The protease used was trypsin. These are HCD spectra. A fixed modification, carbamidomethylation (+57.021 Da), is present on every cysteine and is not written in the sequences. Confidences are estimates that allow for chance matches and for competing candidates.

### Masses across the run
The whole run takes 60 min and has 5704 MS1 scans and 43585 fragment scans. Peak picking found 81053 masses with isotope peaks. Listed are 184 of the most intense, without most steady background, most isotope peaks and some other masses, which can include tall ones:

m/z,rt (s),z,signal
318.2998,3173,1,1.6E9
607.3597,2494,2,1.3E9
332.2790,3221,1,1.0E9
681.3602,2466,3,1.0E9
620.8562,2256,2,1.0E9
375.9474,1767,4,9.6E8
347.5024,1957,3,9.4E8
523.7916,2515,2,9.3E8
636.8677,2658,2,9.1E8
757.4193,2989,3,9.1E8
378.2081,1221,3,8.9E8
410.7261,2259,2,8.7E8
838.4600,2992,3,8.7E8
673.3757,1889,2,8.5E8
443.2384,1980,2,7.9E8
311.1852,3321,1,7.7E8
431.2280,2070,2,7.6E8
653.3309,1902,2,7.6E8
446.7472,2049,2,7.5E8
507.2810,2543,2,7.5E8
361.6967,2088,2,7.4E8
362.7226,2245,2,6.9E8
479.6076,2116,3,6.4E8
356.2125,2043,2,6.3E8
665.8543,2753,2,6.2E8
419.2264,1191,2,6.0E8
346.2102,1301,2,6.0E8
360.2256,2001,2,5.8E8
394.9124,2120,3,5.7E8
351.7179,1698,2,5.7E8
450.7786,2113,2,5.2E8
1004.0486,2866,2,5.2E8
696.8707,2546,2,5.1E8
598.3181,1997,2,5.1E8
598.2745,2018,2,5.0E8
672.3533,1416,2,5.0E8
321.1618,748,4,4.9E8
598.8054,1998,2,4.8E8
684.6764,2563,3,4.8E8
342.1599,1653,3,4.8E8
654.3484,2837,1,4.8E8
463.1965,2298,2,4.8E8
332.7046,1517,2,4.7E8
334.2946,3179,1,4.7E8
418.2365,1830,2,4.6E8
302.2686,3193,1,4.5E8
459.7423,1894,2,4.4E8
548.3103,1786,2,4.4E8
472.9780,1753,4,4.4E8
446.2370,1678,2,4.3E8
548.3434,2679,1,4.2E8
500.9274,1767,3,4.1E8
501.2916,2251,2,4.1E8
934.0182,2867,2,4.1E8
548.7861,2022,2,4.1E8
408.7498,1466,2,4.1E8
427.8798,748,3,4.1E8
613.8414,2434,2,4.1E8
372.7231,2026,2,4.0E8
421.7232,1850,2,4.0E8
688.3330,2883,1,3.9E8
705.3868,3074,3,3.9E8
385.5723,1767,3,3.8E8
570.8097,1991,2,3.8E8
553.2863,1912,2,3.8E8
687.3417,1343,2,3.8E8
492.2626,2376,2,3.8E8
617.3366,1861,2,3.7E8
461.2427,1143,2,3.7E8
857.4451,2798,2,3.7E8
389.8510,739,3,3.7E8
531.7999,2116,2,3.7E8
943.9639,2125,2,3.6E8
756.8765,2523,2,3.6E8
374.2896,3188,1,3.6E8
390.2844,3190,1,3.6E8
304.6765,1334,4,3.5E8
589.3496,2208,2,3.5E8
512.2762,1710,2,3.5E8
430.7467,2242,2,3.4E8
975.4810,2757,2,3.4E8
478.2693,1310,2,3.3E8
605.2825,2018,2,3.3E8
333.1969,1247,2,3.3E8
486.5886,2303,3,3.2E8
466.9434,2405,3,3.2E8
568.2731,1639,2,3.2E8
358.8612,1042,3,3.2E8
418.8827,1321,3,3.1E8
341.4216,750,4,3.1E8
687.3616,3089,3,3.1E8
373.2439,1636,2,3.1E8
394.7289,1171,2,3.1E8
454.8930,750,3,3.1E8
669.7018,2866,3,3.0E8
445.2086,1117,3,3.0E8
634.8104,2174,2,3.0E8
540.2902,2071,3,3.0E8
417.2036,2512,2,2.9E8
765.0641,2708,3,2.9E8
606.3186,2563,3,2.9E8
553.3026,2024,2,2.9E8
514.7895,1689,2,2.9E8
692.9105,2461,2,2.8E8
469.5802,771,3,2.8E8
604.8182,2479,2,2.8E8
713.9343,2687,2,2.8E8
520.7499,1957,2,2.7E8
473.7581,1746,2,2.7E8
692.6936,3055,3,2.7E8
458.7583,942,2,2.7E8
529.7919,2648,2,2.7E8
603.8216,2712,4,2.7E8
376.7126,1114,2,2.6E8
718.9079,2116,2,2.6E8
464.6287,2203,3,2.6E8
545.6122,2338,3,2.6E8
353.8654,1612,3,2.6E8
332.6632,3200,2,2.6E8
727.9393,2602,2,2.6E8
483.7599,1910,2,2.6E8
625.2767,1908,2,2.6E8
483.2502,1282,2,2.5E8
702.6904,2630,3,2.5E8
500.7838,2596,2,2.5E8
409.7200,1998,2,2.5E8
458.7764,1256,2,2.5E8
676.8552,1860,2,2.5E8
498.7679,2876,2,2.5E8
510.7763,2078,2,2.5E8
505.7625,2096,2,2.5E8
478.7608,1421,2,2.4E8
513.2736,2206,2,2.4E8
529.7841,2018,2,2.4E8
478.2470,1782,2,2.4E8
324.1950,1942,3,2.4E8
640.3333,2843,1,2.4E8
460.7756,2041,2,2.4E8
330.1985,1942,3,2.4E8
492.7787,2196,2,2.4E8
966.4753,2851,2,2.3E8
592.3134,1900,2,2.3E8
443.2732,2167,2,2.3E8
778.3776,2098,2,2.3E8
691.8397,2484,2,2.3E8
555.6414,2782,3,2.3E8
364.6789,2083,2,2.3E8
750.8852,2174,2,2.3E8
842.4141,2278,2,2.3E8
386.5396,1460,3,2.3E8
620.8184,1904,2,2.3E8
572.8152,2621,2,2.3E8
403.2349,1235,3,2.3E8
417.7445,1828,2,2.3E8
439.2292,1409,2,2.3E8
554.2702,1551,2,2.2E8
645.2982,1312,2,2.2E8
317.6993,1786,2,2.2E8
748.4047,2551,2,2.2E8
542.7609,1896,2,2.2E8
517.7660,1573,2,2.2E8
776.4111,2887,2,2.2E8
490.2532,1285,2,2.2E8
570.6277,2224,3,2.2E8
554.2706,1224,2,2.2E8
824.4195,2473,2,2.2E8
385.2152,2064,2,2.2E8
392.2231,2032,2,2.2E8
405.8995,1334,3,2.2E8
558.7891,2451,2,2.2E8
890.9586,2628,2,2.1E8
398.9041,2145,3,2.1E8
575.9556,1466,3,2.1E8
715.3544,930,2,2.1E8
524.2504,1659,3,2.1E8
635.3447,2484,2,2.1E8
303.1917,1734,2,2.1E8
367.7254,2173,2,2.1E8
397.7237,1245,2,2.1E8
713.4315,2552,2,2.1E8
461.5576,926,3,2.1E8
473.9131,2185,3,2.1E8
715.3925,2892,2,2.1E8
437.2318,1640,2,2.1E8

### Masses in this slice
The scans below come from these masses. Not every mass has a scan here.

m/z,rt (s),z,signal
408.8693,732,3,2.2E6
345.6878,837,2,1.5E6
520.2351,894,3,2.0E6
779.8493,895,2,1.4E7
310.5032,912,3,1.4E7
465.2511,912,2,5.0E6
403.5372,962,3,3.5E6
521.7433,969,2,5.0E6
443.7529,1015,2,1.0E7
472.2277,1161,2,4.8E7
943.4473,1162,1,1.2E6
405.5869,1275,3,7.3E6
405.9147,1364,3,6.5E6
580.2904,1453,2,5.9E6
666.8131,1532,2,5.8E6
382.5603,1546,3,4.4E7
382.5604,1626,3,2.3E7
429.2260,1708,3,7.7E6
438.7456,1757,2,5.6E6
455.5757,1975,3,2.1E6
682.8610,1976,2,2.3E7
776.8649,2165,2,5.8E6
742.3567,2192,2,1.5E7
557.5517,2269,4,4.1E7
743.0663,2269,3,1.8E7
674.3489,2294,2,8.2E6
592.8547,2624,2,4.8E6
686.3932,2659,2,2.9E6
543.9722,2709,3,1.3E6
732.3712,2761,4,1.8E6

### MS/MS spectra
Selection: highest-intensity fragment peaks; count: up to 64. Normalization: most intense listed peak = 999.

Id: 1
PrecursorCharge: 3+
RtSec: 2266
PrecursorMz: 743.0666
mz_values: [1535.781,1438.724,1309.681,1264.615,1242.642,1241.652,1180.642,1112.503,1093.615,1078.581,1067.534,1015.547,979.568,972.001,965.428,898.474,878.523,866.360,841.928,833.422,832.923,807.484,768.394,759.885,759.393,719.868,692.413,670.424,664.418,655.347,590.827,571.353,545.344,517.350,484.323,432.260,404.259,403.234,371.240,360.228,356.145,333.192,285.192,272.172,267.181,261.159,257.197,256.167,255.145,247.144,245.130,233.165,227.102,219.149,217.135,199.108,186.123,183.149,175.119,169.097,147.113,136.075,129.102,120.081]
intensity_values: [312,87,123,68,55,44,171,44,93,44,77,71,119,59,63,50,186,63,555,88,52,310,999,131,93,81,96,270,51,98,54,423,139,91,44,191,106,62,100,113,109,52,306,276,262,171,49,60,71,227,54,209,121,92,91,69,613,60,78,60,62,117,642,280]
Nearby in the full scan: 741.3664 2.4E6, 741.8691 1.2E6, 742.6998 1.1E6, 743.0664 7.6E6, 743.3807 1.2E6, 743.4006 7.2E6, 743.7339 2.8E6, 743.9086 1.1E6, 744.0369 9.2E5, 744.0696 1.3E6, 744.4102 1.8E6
Proposed sequence: GKVFIFPEESNTAHVSLVPR - 0.99
Matched peaks: y(1) (175.119), y(2) (272.172), y(3) (371.240), y(4) (484.323), y(5) (571.353), y(6) (670.424), y(7) (807.484), y(8) (878.523), y(9) (979.568), y(10) (1093.615), y(11) (1180.642), y(11)++ (590.827), y(12) (1309.681), y(12)++ (655.347), y(13) (1438.724), y(13)++ (719.868), y(14) (1535.781), y(14)++ (768.394), y(15)++ (841.928), y(16)++ (898.474), y(17)++ (972.001), b(2) (186.123), b(3) (285.192), b(4) (432.260), b(5) (545.344), b(6) (692.413), y(2)-NH3 (255.145), y(14)-H2O++ (759.393), y(14)-NH3++ (759.885), y(15)-H2O++ (832.923), y(15)-NH3++ (833.422), b(2)-NH3 (169.097), b(3)-H2O (267.181), a(3) (257.197), a(5) (517.350), a(6) (664.418), internal PE-CO (199.108), internal FP-CO (217.135), internal VF-CO (219.149), internal PE (227.102), internal FI-CO (233.165), internal FP (245.130), internal VF (247.144), internal FI (261.159), internal PEE (356.145), internal VFI (360.228), immonium F (120.081)

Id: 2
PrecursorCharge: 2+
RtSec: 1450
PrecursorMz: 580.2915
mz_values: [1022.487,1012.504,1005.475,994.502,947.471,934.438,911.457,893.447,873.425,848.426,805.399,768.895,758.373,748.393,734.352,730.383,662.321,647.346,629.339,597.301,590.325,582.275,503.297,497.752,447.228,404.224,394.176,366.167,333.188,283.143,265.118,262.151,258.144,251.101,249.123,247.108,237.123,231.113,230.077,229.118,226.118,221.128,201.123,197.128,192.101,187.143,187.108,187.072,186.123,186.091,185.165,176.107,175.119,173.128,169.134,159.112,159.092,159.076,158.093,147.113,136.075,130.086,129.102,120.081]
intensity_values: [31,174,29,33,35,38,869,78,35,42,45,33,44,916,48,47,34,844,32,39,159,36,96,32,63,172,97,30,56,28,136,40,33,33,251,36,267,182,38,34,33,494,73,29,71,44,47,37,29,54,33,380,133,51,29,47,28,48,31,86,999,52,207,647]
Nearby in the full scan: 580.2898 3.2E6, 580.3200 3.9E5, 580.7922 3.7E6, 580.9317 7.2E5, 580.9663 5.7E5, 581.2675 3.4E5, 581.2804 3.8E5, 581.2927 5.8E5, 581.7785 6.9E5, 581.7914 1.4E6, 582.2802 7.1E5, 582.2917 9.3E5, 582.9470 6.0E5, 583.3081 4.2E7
Proposed sequence: FTYTGSVAASR - 0.99
Matched peaks: y(1) (175.119), y(2) (262.151), y(3) (333.188), y(4) (404.224), y(5) (503.297), y(6) (590.325), y(7) (647.346), y(8) (748.393), y(9) (911.457), y(10) (1012.504), b(2) (249.123), y(1)-NH3 (158.093), y(7)-H2O (629.339), y(8)-H2O (730.383), y(9)-H2O (893.447), y(9)-H2O++ (447.228), y(10)-H2O (994.502), y(10)-H2O++ (497.752), b(2)-H2O (231.113), b(3)-H2O (394.176), a(2) (221.128), internal TG (159.076), internal SV-CO (159.112), internal SV (187.108), internal TY-CO (237.123), internal TY-H2O (247.108), internal SVA (258.144), internal TY (265.118), internal TYT (366.167), immonium F (120.081), immonium Y (136.075)

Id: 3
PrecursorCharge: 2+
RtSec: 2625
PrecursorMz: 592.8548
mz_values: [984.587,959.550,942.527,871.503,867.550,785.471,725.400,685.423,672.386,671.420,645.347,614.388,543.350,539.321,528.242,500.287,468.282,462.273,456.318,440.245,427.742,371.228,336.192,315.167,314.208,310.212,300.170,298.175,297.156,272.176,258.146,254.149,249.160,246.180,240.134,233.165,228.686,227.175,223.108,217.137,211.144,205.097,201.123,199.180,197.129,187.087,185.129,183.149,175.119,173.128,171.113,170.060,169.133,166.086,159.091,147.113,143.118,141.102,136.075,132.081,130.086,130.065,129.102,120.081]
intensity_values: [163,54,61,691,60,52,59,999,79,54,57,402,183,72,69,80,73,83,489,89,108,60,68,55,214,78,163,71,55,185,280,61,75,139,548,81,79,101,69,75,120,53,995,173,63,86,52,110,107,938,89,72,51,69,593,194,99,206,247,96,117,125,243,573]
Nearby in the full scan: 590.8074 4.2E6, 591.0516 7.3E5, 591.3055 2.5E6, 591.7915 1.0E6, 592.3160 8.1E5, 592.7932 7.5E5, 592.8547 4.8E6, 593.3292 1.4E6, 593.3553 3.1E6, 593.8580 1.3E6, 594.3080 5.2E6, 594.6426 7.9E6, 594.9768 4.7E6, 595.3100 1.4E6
Proposed sequence: SLLWAASPLVK - 0.99
Matched peaks: y(1) (147.113), y(2) (246.180), y(4) (456.318), y(5) (543.350), y(5)++ (272.176), y(6) (614.388), y(7) (685.423), y(8) (871.503), y(9) (984.587), b(2) (201.123), b(3) (314.208), b(4) (500.287), y(1)-H2O (129.102), y(1)-NH3 (130.086), y(8)-NH3++ (427.742), a(2) (173.128), internal PL-CO (183.149), internal LL-CO (199.180), internal PL (211.144), internal LL (227.175), internal SPL (298.175), internal LW (300.170), internal PLV (310.212), immonium W (159.091)

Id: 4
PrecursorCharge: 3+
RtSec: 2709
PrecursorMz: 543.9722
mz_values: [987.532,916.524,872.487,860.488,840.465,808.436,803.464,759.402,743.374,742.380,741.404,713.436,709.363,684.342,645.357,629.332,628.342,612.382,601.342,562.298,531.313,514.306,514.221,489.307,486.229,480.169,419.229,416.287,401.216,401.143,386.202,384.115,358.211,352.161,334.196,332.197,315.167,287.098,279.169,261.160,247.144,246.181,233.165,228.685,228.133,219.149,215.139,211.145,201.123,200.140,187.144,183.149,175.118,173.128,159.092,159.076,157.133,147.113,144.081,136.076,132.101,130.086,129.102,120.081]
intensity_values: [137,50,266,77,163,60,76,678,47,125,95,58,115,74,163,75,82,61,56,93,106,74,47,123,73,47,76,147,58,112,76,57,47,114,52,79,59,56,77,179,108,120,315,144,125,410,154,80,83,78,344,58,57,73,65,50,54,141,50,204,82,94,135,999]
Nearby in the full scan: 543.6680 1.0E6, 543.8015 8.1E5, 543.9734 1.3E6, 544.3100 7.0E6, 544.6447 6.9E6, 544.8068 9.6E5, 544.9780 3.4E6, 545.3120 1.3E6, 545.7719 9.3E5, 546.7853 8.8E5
Proposed sequence: no confident match

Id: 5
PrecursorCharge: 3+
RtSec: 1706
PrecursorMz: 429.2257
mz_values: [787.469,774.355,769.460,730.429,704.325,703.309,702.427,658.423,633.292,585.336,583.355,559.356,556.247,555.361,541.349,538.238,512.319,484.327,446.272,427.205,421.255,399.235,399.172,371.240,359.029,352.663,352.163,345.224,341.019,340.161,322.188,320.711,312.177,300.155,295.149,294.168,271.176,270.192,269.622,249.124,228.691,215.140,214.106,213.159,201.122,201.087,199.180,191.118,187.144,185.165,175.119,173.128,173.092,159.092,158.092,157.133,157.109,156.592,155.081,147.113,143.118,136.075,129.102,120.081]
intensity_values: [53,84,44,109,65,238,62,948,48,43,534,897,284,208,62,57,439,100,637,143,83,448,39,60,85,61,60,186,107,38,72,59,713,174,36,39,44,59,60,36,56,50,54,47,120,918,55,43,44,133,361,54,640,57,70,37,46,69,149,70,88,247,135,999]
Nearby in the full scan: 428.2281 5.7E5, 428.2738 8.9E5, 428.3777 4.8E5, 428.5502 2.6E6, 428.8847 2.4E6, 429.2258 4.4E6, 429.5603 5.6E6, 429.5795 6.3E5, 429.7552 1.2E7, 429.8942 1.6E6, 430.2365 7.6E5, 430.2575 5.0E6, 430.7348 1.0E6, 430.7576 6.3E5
Proposed sequence: RIELAFEDHR - 0.99
Matched peaks: y(1) (175.119), y(2) (312.177), y(2)++ (156.592), y(3) (427.205), y(3)++ (214.106), y(4) (556.247), y(5) (703.309), y(5)++ (352.163), y(6) (774.355), b(2) (270.192), b(3) (399.235), b(4) (512.319), b(5) (583.355), b(6) (730.429), y(1)-H2O (157.109), y(1)-NH3 (158.092), y(2)-H2O (294.168), y(2)-NH3 (295.149), y(4)-H2O (538.238), y(4)-H2O++ (269.622), b(3)-H2O++ (191.118), a(3) (371.240), a(4) (484.327), a(5) (555.361), a(6) (702.427), immonium F (120.081)

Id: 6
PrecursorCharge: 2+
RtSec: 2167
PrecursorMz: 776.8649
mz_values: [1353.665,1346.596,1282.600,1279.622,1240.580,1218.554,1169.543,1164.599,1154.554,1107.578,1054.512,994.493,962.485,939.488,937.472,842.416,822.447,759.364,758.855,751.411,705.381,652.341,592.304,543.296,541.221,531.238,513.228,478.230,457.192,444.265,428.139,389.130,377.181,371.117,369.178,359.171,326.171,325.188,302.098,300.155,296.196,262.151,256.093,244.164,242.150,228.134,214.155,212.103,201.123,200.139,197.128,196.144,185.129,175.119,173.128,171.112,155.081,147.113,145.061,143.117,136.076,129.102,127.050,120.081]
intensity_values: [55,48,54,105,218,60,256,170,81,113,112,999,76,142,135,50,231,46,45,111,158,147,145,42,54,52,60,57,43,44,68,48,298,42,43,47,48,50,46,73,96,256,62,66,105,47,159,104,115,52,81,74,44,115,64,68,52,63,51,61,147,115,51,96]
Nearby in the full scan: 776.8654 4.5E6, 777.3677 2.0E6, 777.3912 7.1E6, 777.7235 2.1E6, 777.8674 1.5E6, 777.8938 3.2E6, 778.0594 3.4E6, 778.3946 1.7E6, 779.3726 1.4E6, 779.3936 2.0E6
Proposed sequence: GSEDGIGDAVNYISR - 0.99
Matched peaks: y(1) (175.119), y(2) (262.151), y(5) (652.341), y(6) (751.411), y(7) (822.447), y(8) (937.472), y(9) (994.493), y(10) (1107.578), y(11) (1164.599), y(12) (1279.622), b(2) (145.061), b(4) (389.130), b(2)-H2O (127.050), b(3)-H2O (256.093), b(4)-H2O (371.117), b(5)-H2O (428.139), b(6)-H2O (541.221), internal GI-CO (143.117), internal GI (171.112), internal IS-CO (173.128), internal IS (201.123), internal GIG (228.134), internal EDG (302.098), internal VNY (377.181), internal NYIS (478.230), immonium Y (136.076)

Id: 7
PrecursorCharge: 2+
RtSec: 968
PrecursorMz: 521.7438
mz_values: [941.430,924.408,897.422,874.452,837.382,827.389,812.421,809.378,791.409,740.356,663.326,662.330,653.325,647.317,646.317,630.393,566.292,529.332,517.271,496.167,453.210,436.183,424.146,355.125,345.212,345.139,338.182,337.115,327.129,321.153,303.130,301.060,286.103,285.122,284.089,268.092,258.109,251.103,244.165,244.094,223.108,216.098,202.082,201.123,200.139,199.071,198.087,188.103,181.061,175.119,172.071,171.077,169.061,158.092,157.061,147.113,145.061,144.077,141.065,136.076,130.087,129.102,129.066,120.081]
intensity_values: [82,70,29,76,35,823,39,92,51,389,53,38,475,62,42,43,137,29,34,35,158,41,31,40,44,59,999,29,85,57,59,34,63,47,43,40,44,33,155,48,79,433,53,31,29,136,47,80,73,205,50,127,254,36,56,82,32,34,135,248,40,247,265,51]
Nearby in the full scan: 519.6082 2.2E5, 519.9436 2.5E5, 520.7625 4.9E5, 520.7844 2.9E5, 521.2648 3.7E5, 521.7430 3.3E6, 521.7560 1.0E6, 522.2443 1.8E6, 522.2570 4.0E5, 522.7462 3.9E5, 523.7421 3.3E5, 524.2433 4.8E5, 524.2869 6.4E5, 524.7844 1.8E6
Proposed sequence: TNSSSLDYR - 0.99
Matched peaks: y(1) (175.119), y(2) (338.182), y(3) (453.210), y(4) (566.292), y(5) (653.325), y(6) (740.356), y(7) (827.389), y(8) (941.430), b(2) (216.098), b(3) (303.130), y(1)-NH3 (158.092), y(2)-NH3 (321.153), y(3)-NH3 (436.183), y(7)-H2O (809.378), y(8)-NH3 (924.408), b(2)-H2O (198.087), b(2)-NH3 (199.071), b(3)-H2O (285.122), b(3)-NH3 (286.103), a(2) (188.103), internal SL (201.123), internal NS (202.082), immonium Y (136.076)

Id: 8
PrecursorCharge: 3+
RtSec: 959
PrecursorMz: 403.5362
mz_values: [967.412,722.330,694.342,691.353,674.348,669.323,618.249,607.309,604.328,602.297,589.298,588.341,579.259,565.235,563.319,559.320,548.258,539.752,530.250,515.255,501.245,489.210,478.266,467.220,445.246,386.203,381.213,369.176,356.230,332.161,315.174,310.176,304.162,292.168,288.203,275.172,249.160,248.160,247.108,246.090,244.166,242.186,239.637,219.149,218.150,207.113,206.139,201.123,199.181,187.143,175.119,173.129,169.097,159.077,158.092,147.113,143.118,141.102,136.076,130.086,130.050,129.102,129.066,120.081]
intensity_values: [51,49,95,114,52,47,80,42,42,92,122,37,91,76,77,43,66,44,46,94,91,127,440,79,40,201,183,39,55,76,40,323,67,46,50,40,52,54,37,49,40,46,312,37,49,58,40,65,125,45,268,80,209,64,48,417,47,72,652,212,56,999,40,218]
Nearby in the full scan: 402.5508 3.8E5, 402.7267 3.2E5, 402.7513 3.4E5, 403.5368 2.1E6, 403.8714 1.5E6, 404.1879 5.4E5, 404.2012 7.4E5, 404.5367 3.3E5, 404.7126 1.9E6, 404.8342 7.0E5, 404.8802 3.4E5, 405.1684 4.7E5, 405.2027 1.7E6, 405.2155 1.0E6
Proposed sequence: IKNMDEPAYK - 0.99
Matched peaks: y(1) (147.113), y(2) (310.176), y(3) (381.213), y(4) (478.266), y(4)++ (239.637), y(5) (607.309), y(5)++ (304.162), y(6) (722.330), y(8) (967.412), y(9)++ (548.258), b(2) (242.186), b(3) (356.230), b(5) (602.297), y(1)-H2O (129.102), y(1)-NH3 (130.086), y(2)-H2O (292.168), y(5)-H2O (589.298), y(9)-NH3++ (539.752), internal PA-CO (141.102), internal PA (169.097), internal NM (246.090), internal PAY (332.161), internal KNMD (489.210), immonium Y (136.076)

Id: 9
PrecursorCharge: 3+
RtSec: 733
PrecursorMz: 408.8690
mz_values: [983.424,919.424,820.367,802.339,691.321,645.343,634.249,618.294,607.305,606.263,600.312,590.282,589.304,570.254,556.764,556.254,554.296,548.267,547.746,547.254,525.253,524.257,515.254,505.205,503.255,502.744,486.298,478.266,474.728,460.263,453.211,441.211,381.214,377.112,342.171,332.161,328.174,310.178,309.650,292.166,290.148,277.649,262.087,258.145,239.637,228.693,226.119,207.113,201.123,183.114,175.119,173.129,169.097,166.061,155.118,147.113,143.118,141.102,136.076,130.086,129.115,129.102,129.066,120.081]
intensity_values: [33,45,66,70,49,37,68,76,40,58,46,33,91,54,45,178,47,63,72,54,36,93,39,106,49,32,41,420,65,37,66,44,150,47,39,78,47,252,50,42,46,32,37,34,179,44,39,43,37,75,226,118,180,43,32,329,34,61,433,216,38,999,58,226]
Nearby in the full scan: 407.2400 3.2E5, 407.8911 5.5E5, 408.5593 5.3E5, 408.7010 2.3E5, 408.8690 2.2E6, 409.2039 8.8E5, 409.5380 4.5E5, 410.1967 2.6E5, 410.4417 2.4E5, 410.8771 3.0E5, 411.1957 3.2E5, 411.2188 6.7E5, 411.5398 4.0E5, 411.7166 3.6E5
Relative to scan 8, the neutral mass is about 16.00 Da heavier. The peaks in common include scan 8's y(1), y(2), y(3), y(4), y(4)++ and y(5). Shifted by that mass, divided by the ion's charge: that scan's b(5) to 618.294, y(8) to 983.424, y(9)++ to 556.254.
Proposed sequence: IKNM[Oxidation]DEPAYK - 0.99
Matched peaks: y(1) (147.113), y(2) (310.178), y(3) (381.214), y(4) (478.266), y(4)++ (239.637), y(5) (607.305), y(8) (983.424), y(9)++ (556.254), b(4) (503.255), b(5) (618.294), b(5)++ (309.650), y(1)-H2O (129.102), y(1)-NH3 (130.086), y(2)-H2O (292.166), y(5)-H2O (589.304), y(5)-NH3 (590.282), y(9)-CH4SO++ (524.257), y(9)-H2O++ (547.254), y(9)-NH3++ (547.746), b(5)-CH4SO (554.296), internal PA-CO (141.102), internal PA (169.097), internal NM[Oxidation] (262.087), internal PAY (332.161), internal NM[Oxidation]D (377.112), internal KNM[Oxidation]D (505.205), immonium Y (136.076)

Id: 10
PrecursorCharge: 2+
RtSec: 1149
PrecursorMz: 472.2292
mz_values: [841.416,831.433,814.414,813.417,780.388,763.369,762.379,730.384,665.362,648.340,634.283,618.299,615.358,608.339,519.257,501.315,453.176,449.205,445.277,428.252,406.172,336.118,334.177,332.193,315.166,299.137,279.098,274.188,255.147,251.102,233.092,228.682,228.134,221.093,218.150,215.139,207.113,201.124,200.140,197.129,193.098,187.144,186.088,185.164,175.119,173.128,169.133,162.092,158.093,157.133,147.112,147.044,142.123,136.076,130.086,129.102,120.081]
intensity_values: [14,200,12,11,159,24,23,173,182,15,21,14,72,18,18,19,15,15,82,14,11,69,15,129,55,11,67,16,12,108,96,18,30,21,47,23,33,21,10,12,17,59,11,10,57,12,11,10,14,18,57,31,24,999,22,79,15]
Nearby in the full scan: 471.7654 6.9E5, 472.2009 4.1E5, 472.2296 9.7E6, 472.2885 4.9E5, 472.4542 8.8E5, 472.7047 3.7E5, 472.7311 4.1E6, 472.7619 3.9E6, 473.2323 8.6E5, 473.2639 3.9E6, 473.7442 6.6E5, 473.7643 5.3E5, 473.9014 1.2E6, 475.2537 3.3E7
Proposed sequence: YDGYINAK - 0.99
Matched peaks: y(1) (147.112), y(2) (218.150), y(3) (332.193), y(4) (445.277), y(5) (608.339), y(6) (665.362), y(7) (780.388), b(2) (279.098), b(3) (336.118), y(1)-H2O (129.102), y(1)-NH3 (130.086), y(2)-H2O (200.140), y(2)-NH3 (201.124), y(3)-NH3 (315.166), y(4)-NH3 (428.252), y(6)-NH3 (648.340), y(7)-H2O (762.379), y(7)-NH3 (763.369), a(2) (251.102), internal NA-CO (158.093), internal NA (186.088), internal GY-CO (193.098), internal GY (221.093), internal IN (228.134), internal GYI (334.177), internal DGYI (449.205), immonium Y (136.076)

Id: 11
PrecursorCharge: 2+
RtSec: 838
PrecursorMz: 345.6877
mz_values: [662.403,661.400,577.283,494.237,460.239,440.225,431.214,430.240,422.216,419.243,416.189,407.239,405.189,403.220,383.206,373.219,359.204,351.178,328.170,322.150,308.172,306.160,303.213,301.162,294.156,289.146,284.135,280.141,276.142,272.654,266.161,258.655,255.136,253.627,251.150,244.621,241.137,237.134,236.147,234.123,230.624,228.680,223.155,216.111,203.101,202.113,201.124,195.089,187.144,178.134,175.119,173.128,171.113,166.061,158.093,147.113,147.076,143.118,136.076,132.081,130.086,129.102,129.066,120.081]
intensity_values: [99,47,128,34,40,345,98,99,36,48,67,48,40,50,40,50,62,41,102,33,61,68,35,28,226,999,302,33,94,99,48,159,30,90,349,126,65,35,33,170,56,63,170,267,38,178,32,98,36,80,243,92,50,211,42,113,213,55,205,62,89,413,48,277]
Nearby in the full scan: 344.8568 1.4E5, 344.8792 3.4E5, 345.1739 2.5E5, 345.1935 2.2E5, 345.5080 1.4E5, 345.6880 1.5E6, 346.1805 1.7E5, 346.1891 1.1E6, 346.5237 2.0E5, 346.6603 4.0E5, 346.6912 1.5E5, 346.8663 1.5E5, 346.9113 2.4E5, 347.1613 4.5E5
Proposed sequence: LHGVHGA - 0.99
Matched peaks: y(2) (147.076), y(3) (284.135), y(4) (383.206), y(5) (440.225), y(6) (577.283), y(6)++ (289.146), b(2) (251.150), b(3) (308.172), b(4) (407.239), b(5)++ (272.654), b(6)++ (301.162), y(2)-H2O (129.066), a(2) (223.155), internal HGV (294.156), internal GVHG (351.178), internal HGVH (431.214)

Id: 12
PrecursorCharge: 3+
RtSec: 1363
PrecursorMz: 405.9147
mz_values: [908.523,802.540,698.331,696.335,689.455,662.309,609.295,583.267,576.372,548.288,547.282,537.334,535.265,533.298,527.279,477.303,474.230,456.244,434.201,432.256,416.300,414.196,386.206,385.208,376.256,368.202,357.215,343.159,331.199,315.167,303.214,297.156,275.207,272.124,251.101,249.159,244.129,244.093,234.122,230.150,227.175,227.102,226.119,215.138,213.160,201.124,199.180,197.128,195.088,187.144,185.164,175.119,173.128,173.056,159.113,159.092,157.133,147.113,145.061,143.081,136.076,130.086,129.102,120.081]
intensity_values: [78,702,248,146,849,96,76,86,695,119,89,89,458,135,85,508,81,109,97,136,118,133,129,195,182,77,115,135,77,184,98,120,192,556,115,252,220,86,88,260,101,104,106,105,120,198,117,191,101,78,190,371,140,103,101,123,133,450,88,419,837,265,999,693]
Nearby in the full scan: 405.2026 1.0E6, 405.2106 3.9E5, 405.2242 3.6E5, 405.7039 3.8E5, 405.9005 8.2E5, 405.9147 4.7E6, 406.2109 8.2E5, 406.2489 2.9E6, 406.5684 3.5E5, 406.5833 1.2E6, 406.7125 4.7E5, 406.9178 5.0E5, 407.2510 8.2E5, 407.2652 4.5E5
Proposed sequence: AAN[Deamidated]GVILVTTKK - 0.95
Matched peaks: y(1) (147.113), y(2) (275.207), y(3) (376.256), y(4) (477.303), y(5) (576.372), y(6) (689.455), y(7) (802.540), y(10)++ (537.334), b(2) (143.081), b(5) (414.196), b(6) (527.279), y(1)-H2O (129.102), y(1)-NH3 (130.086), y(4)-H2O++ (230.150), a(5) (386.206), internal AN[Deamidated]G (244.093), internal N[Deamidated]GV (272.124), internal TTK (331.199), internal AN[Deamidated]GV (343.159), internal N[Deamidated]GVI (385.208)

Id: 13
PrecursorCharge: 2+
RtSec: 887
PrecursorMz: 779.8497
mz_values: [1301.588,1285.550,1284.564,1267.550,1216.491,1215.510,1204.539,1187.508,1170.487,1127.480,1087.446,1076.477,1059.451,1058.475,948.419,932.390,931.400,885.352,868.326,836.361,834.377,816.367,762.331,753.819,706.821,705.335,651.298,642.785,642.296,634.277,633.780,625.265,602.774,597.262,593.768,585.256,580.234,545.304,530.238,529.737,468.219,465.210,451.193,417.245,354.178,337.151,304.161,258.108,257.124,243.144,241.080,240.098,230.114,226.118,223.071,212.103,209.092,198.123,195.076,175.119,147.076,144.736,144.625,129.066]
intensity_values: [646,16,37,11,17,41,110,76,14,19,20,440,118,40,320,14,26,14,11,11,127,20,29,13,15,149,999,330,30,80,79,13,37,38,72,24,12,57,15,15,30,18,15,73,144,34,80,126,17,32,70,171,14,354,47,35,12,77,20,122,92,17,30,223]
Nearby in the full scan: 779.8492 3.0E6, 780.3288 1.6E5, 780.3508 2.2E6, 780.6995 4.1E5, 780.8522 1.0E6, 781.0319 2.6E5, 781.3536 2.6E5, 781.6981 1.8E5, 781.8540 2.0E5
Proposed sequence: EQPQQNECQLER - 0.99
Matched peaks: y(1) (175.119), y(2) (304.161), y(3) (417.245), y(4) (545.304), y(5) (705.335), y(6) (834.377), y(7) (948.419), y(8) (1076.477), y(9) (1204.539), y(9)++ (602.774), y(10) (1301.588), y(10)++ (651.298), b(2) (258.108), y(6)-H2O (816.367), y(7)-NH3 (931.400), y(8)-H2O (1058.475), y(8)-NH3 (1059.451), y(8)-H2O++ (529.737), y(9)-NH3 (1187.508), y(9)-H2O++ (593.768), y(10)-NH3 (1284.564), y(10)-H2O++ (642.296), y(10)-NH3++ (642.785), y(11)-NH3++ (706.821), b(2)-H2O (240.098), b(2)-NH3 (241.080), b(3)-H2O (337.151), b(4)-H2O (465.210), a(2) (230.114), internal QP-CO (198.123), internal QP (226.118), internal QQ (257.124), internal QPQ (354.178), internal PQQN (468.219), internal PQQNE (597.262), y(8)-H2O++ isotope (530.238)

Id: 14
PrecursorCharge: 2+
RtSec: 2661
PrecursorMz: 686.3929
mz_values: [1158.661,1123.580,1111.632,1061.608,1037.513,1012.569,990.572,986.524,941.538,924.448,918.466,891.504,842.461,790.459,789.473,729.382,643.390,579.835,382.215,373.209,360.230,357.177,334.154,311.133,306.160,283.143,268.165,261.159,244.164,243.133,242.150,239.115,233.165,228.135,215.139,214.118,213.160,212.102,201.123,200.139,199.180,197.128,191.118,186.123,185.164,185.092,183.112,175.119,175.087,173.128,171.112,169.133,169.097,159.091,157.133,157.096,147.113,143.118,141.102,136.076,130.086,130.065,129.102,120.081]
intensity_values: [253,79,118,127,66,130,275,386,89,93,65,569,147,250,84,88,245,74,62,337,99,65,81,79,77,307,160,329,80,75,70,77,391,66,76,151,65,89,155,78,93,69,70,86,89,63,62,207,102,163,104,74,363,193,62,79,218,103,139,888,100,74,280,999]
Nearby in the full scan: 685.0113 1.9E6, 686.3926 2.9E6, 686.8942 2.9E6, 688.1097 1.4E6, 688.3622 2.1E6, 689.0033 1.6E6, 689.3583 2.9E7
Proposed sequence: VNPAVTFGALIGGR - 0.85 or VNPAVTFGALLGGR - 0.10
I/L variants: identical fragment masses.
Matched peaks, taking the likeliest candidate: y(1) (175.119), y(7) (643.390), y(8) (790.459), y(9) (891.504), y(10) (990.572), y(11) (1061.608), y(12) (1158.661), y(12)++ (579.835), b(2) (214.118), a(2) (186.123), internal IGG (228.135), internal GAL (242.150), internal PAV (268.165), immonium F (120.081)

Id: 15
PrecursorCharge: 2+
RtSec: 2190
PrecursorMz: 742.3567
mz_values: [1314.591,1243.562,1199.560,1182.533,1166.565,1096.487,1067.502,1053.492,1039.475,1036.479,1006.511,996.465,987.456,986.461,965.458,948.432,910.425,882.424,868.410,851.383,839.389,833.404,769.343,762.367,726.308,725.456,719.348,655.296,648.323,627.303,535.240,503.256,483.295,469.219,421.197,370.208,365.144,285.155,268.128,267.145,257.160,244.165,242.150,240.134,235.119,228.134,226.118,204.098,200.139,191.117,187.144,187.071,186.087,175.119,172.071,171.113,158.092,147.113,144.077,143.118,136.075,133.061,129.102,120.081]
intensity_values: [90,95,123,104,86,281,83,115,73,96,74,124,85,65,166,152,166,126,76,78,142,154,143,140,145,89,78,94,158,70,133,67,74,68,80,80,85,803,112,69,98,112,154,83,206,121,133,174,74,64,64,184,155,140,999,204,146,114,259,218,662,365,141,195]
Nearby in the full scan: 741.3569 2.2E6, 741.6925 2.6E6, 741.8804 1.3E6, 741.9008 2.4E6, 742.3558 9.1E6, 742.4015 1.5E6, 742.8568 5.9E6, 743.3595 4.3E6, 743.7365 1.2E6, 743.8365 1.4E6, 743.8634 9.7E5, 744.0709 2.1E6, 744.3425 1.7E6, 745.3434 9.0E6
Proposed sequence: NGIYAPHWNINAN - 0.99
Matched peaks: y(1) (133.061), y(2) (204.098), y(7) (868.410), y(8) (965.458), y(10) (1199.560), b(2) (172.071), b(3) (285.155), b(9) (1053.492), b(10) (1166.565), y(2)-H2O (186.087), y(2)-NH3 (187.071), y(7)-NH3 (851.383), y(8)-NH3 (948.432), y(10)-NH3 (1182.533), b(3)-H2O (267.145), b(3)-NH3 (268.128), a(2) (144.077), a(3) (257.160), internal GI-CO (143.118), internal GI (171.113), internal NI-CO (200.139), internal NI (228.134), internal PH (235.119), internal PHW (421.197), internal YAPH (469.219), internal PHWN (535.240), internal PHWNI (648.323), internal PHWNIN (762.367), immonium Y (136.075)

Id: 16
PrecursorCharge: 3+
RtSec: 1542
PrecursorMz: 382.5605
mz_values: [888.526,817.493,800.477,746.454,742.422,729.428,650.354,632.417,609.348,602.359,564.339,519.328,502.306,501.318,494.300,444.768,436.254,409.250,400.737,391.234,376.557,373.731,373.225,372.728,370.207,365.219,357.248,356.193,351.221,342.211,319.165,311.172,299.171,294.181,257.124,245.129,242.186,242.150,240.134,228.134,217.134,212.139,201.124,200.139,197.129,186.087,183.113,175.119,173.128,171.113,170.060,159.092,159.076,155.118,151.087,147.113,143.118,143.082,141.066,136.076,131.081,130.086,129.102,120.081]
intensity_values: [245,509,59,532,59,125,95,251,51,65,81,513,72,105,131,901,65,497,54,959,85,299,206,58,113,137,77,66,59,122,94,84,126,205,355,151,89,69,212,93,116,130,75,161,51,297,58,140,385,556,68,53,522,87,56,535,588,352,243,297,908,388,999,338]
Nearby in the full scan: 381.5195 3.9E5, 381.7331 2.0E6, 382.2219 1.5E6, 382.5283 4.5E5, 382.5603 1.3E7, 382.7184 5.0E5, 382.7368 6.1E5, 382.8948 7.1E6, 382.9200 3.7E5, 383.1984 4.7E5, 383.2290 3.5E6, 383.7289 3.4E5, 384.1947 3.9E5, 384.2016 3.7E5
Proposed sequence: GTVAANIKPFK - 0.50 or GTVAANLKPFK - 0.50
I/L variants: identical fragment masses.
Matched peaks, taking the likeliest candidate: y(1) (147.113), y(2) (294.181), y(3) (391.234), y(4) (519.328), y(5) (632.417), y(6) (746.454), y(6)++ (373.731), y(7) (817.493), y(7)++ (409.250), y(8) (888.526), y(8)++ (444.768), y(9)++ (494.300), b(2) (159.076), y(1)-H2O (129.102), y(1)-NH3 (130.086), y(3)-H2O (373.225), y(4)-H2O (501.318), y(4)-NH3 (502.306), y(6)-NH3 (729.428), y(6)-NH3++ (365.219), y(7)-NH3++ (400.737), y(8)-NH3++ (436.254), b(2)-H2O (141.066), b(3)-H2O (240.134), b(4)-H2O (311.172), a(2) (131.081), precursor-H2O+++ (376.557), internal AA (143.082), internal VA-CO (143.118), internal VA (171.113), internal TV-CO (173.128), internal TV-H2O (183.113), internal AN (186.087), internal NI-CO (200.139), internal TV (201.124), internal PF-CO (217.134), internal NI (228.134), internal VAA (242.150), internal IK (242.186), internal PF (245.129), internal AAN (257.124), internal ANI (299.171), internal VAAN (356.193), internal AANI (370.207), immonium F (120.081)

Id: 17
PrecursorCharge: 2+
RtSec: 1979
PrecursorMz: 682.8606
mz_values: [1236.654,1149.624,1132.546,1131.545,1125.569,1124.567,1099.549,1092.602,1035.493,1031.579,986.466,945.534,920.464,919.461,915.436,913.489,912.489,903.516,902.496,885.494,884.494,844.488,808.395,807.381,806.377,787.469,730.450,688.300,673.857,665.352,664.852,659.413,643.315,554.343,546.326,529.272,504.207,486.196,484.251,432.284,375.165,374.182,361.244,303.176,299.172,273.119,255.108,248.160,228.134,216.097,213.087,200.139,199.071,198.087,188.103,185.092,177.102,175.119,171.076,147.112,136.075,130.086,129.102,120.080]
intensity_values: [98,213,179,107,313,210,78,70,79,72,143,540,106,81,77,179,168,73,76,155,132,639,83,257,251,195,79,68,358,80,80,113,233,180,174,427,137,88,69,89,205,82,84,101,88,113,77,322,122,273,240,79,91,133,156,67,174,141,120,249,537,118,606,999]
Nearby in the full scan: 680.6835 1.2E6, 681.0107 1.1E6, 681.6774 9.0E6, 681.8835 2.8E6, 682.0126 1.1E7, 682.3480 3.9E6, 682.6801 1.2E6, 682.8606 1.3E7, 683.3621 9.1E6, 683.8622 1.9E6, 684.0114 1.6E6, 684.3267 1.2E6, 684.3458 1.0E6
Proposed sequence: QSGFTGGAINAITK - 0.99
Matched peaks: y(1) (147.112), y(2) (248.160), y(3) (361.244), y(4) (432.284), y(5) (546.326), y(6) (659.413), y(7) (730.450), y(8) (787.469), y(9) (844.488), y(10) (945.534), y(11) (1092.602), y(12) (1149.624), y(13) (1236.654), b(2) (216.097), b(3) (273.119), y(1)-H2O (129.102), y(1)-NH3 (130.086), b(2)-H2O (198.087), b(2)-NH3 (199.071), b(3)-H2O (255.108), b(5)-NH3 (504.207), b(8)-H2O (688.300), b(10)-H2O (915.436), b(11)-H2O (986.466), b(12)-H2O (1099.549), a(2) (188.103), precursor-H2O++ (673.857), internal IN-CO (200.139), internal IN (228.134), internal AIN (299.172), immonium F (120.080)

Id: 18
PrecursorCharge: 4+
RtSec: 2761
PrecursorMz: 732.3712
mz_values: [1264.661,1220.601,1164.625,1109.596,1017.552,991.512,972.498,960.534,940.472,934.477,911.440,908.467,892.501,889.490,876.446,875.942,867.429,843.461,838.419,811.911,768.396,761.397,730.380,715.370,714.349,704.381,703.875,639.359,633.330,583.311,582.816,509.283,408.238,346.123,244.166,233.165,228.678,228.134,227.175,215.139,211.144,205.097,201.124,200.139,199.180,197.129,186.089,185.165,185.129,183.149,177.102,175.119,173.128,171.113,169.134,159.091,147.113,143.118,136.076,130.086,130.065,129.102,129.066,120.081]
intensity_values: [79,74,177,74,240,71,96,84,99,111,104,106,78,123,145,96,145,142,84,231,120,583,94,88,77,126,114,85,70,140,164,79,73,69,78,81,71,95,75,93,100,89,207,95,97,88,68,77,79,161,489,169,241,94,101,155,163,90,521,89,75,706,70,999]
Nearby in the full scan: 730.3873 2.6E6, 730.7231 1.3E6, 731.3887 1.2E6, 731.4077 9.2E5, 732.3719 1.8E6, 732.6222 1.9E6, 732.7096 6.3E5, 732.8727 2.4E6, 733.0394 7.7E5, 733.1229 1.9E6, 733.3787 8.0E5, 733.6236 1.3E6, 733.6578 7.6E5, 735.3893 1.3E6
Proposed sequence: GFPIKEDFLEQSEELFGAKPMSLTGR - 0.99
Matched peaks: y(1) (175.119), y(7) (761.397), y(8) (889.490), y(9) (960.534), y(10) (1017.552), y(10)++ (509.283), y(11) (1164.625), y(11)++ (582.816), y(12)++ (639.359), y(13)++ (703.875), y(14)++ (768.396), y(15)++ (811.911), y(16)++ (875.942), y(17)++ (940.472), b(2) (205.097), b(8) (934.477), y(16)-NH3++ (867.429), a(2) (177.102), internal GA (129.066), internal SL-CO (173.128), internal PI-CO (183.149), internal LT-H2O (197.129), internal AK (200.139), internal SL (201.124), internal PI (211.144), internal LT (215.139), internal SEE (346.123), internal PIKED (583.311), internal PIKEDF (730.380), immonium F (120.081), y(13)++ isotope (704.381), y(16)++ isotope (876.446)

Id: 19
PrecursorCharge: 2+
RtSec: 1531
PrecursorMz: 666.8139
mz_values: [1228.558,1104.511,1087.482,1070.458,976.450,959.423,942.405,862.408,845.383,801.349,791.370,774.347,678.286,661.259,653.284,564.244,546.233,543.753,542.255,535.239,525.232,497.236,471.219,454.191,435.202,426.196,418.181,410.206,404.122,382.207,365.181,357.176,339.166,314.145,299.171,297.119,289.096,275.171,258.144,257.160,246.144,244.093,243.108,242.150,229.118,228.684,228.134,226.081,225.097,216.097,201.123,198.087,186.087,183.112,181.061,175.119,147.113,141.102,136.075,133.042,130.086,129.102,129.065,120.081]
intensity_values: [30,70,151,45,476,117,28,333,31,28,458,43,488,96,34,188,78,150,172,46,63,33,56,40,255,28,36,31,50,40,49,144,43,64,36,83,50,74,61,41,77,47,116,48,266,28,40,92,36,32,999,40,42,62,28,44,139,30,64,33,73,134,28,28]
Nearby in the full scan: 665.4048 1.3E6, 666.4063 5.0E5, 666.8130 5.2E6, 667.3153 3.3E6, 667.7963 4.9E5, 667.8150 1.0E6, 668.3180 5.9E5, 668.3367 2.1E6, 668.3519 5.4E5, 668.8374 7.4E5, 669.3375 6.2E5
Proposed sequence: DLQNALNECQK - 0.99
Matched peaks: y(1) (147.113), y(2) (275.171), y(3) (435.202), y(4) (564.244), y(5) (678.286), y(6) (791.370), y(7) (862.408), y(8) (976.450), y(9) (1104.511), b(2) (229.118), b(3) (357.176), b(4) (471.219), b(5) (542.255), y(1)-H2O (129.102), y(1)-NH3 (130.086), y(2)-H2O (257.160), y(2)-NH3 (258.144), y(4)-H2O (546.233), y(5)-NH3 (661.259), y(6)-NH3 (774.347), y(7)-NH3 (845.383), y(8)-NH3 (959.423), y(9)-NH3 (1087.482), y(9)-H2O++ (543.753), b(3)-H2O (339.166), b(4)-NH3 (454.191), b(5)-NH3 (525.232), a(2) (201.123), internal NA (186.087), internal NE-CO (216.097), internal NE-H2O (226.081), internal LN (228.134), internal LQ (242.150), internal QN (243.108), internal NE (244.093), internal CQ (289.096), internal NAL (299.171), internal QNA (314.145), internal NEC (404.122), immonium C(cam) (133.042)

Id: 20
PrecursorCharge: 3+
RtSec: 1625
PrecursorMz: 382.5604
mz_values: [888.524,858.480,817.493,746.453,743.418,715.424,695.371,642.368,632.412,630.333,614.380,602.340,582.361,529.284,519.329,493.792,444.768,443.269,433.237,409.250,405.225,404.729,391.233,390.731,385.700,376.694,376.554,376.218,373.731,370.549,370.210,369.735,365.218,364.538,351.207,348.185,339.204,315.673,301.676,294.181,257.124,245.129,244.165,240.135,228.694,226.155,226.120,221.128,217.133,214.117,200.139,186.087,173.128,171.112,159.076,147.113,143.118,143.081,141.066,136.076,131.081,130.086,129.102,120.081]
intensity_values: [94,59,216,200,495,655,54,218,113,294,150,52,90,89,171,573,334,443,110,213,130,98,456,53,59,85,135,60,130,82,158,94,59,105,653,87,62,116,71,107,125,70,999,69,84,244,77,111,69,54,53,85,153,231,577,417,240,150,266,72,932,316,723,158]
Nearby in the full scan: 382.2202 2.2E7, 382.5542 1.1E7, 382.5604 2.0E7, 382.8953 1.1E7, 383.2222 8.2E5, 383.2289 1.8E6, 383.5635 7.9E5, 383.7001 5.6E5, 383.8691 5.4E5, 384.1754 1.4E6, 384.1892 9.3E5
Proposed sequence: GTVAANIKPFK - 0.50 or GTVAANLKPFK - 0.50
I/L variants: identical fragment masses.
Matched peaks, taking the likeliest candidate: y(1) (147.113), y(2) (294.181), y(3) (391.233), y(4) (519.329), y(5) (632.412), y(6) (746.453), y(6)++ (373.731), y(7) (817.493), y(7)++ (409.250), y(8) (888.524), y(8)++ (444.768), b(2) (159.076), y(1)-H2O (129.102), y(1)-NH3 (130.086), y(6)-NH3++ (365.218), b(2)-H2O (141.066), b(3)-H2O (240.135), a(2) (131.081), precursor-H2O+++ (376.554), internal AAN (257.124), internal AANI (370.210), immonium F (120.081)

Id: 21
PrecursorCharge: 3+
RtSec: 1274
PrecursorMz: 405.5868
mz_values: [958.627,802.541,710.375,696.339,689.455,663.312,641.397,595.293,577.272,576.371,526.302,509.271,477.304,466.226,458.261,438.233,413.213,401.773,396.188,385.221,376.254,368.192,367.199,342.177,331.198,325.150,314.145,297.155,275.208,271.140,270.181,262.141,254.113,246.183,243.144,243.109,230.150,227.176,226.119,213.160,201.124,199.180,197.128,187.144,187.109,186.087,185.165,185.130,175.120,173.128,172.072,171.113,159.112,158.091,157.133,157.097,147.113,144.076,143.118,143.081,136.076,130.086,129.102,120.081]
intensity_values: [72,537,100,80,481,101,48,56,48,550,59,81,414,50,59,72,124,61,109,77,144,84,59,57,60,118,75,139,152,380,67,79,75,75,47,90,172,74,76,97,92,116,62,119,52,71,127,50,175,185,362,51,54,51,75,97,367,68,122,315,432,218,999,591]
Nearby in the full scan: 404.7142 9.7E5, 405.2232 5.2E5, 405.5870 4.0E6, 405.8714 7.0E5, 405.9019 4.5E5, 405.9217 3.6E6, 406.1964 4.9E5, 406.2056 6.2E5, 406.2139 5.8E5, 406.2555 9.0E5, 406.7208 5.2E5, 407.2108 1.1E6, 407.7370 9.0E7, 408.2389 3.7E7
Against scan 12, this peptide measures about 0.98 Da lighter. Shared peaks include scan 12's b(2), y(1), y(2), y(3), y(4), y(5), y(6) and y(7). Moved by the same mass: scan 12's b(5) to 413.213, b(6) to 526.302.
Proposed sequence: AANGVILVTTKK - 0.99
Matched peaks: y(1) (147.113), y(2) (275.208), y(3) (376.254), y(4) (477.304), y(5) (576.371), y(6) (689.455), y(7) (802.541), y(7)++ (401.773), y(9) (958.627), b(2) (143.081), b(4) (314.145), b(5) (413.213), b(6) (526.302), y(1)-H2O (129.102), y(1)-NH3 (130.086), y(4)-H2O++ (230.150), b(5)-NH3 (396.188), b(6)-NH3 (509.271), a(5) (385.221), internal ANG (243.109), internal GVI (270.181), internal NGV (271.140), internal TTK (331.198), internal ANGV (342.177)

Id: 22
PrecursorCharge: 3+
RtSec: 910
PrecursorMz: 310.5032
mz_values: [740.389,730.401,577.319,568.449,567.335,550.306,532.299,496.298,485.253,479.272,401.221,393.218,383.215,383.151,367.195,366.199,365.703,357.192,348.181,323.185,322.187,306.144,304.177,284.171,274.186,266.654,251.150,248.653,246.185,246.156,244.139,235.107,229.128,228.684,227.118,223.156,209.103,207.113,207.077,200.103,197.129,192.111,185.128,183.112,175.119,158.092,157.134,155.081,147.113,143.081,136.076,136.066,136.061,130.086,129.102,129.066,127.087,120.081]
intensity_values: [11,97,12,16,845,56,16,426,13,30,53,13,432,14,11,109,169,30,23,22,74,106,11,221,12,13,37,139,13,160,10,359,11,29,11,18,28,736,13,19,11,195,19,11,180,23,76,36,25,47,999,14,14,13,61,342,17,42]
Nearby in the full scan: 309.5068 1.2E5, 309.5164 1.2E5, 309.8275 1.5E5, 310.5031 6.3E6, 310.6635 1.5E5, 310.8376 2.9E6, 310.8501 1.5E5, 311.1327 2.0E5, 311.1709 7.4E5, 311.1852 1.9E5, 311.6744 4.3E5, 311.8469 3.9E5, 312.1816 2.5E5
Proposed sequence: GAAYALHAR - 0.99
Matched peaks: y(1) (175.119), y(2) (246.156), y(3) (383.215), y(3)++ (192.111), y(4) (496.298), y(4)++ (248.653), y(5) (567.335), y(5)++ (284.171), y(6) (730.401), y(6)++ (365.703), y(6)+++ (244.139), y(7)++ (401.221), b(2) (129.066), b(3) (200.103), y(1)-NH3 (158.092), y(2)-NH3 (229.128), y(4)-NH3 (479.272), y(5)-NH3 (550.306), y(6)-NH3++ (357.192), internal AA (143.081), internal AL-CO (157.134), internal AL (185.128), internal AY-CO (207.113), internal HA (209.103), internal LH-CO (223.156), internal AY (235.107), internal LH (251.150), internal AAY (306.144), internal ALH (322.187), internal YALH (485.253), immonium Y (136.076)

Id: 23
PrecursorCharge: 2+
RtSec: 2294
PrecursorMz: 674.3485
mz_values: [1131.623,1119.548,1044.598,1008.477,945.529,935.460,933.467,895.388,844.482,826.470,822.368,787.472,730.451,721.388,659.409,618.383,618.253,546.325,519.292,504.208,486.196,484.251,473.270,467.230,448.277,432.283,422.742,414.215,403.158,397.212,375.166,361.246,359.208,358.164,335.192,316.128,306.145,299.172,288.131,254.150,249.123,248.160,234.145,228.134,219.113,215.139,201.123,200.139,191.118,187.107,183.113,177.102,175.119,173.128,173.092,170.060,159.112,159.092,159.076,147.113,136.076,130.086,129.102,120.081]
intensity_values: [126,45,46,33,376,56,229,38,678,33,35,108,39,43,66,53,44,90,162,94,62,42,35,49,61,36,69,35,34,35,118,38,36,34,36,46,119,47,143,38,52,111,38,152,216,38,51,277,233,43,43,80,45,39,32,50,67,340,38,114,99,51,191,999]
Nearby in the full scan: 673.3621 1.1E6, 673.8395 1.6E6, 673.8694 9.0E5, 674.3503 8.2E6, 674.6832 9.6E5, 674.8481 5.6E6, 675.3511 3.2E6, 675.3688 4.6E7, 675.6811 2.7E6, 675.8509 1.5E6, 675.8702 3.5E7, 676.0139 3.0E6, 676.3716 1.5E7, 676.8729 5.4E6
Against scan 17, this peptide measures about 17.02 Da lighter. The peaks in common include that scan's y(3), y(4), y(5), y(6), y(7), y(8), y(9) and y(10).
Proposed sequence: [Gln->pyro-Glu]-QSGFTGGAINAITK - 0.99
Matched peaks: y(1) (147.113), y(2) (248.160), y(3) (361.246), y(4) (432.283), y(5) (546.325), y(6) (659.409), y(7) (730.451), y(8) (787.472), y(9) (844.482), y(9)++ (422.742), y(10) (945.529), y(10)++ (473.270), b(4) (403.158), b(5) (504.208), b(7) (618.253), y(1)-H2O (129.102), y(1)-NH3 (130.086), y(9)-H2O (826.470), y(12)-H2O (1131.623), b(5)-H2O (486.196), a(4) (375.166), internal TG (159.076), internal IN-CO (200.139), internal IT (215.139), internal IN (228.134), internal FT (249.123), internal AIN (299.172), internal GFT (306.145), immonium F (120.081)

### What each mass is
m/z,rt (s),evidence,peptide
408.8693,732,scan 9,IKNM[Oxidation]DEPAYK
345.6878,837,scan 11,LHGVHGA
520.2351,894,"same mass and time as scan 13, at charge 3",EQPQQNECQLER
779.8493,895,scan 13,EQPQQNECQLER
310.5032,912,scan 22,GAAYALHAR
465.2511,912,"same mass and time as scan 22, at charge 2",GAAYALHAR
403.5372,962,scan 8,IKNMDEPAYK
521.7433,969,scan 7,TNSSSLDYR
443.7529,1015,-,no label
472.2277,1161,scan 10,YDGYINAK
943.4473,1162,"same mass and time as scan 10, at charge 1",YDGYINAK
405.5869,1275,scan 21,AANGVILVTTKK
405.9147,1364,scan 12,AAN[Deamidated]GVILVTTKK
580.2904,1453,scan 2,FTYTGSVAASR
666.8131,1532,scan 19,DLQNALNECQK
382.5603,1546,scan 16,GTVAANIKPFK (I or L uncertain)
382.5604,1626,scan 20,GTVAANIKPFK (I or L uncertain)
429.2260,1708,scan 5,RIELAFEDHR
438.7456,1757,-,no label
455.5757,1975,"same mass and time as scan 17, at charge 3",QSGFTGGAINAITK
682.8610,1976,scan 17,QSGFTGGAINAITK
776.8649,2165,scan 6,GSEDGIGDAVNYISR
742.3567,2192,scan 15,NGIYAPHWNINAN
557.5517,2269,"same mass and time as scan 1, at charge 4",GKVFIFPEESNTAHVSLVPR
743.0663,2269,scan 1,GKVFIFPEESNTAHVSLVPR
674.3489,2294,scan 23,[Gln->pyro-Glu]-QSGFTGGAINAITK
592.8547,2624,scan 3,SLLWAASPLVK
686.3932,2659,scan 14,VNPAVTFGALIGGR
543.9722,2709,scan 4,no label
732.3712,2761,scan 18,GFPIKEDFLEQSEELFGAKPMSLTGR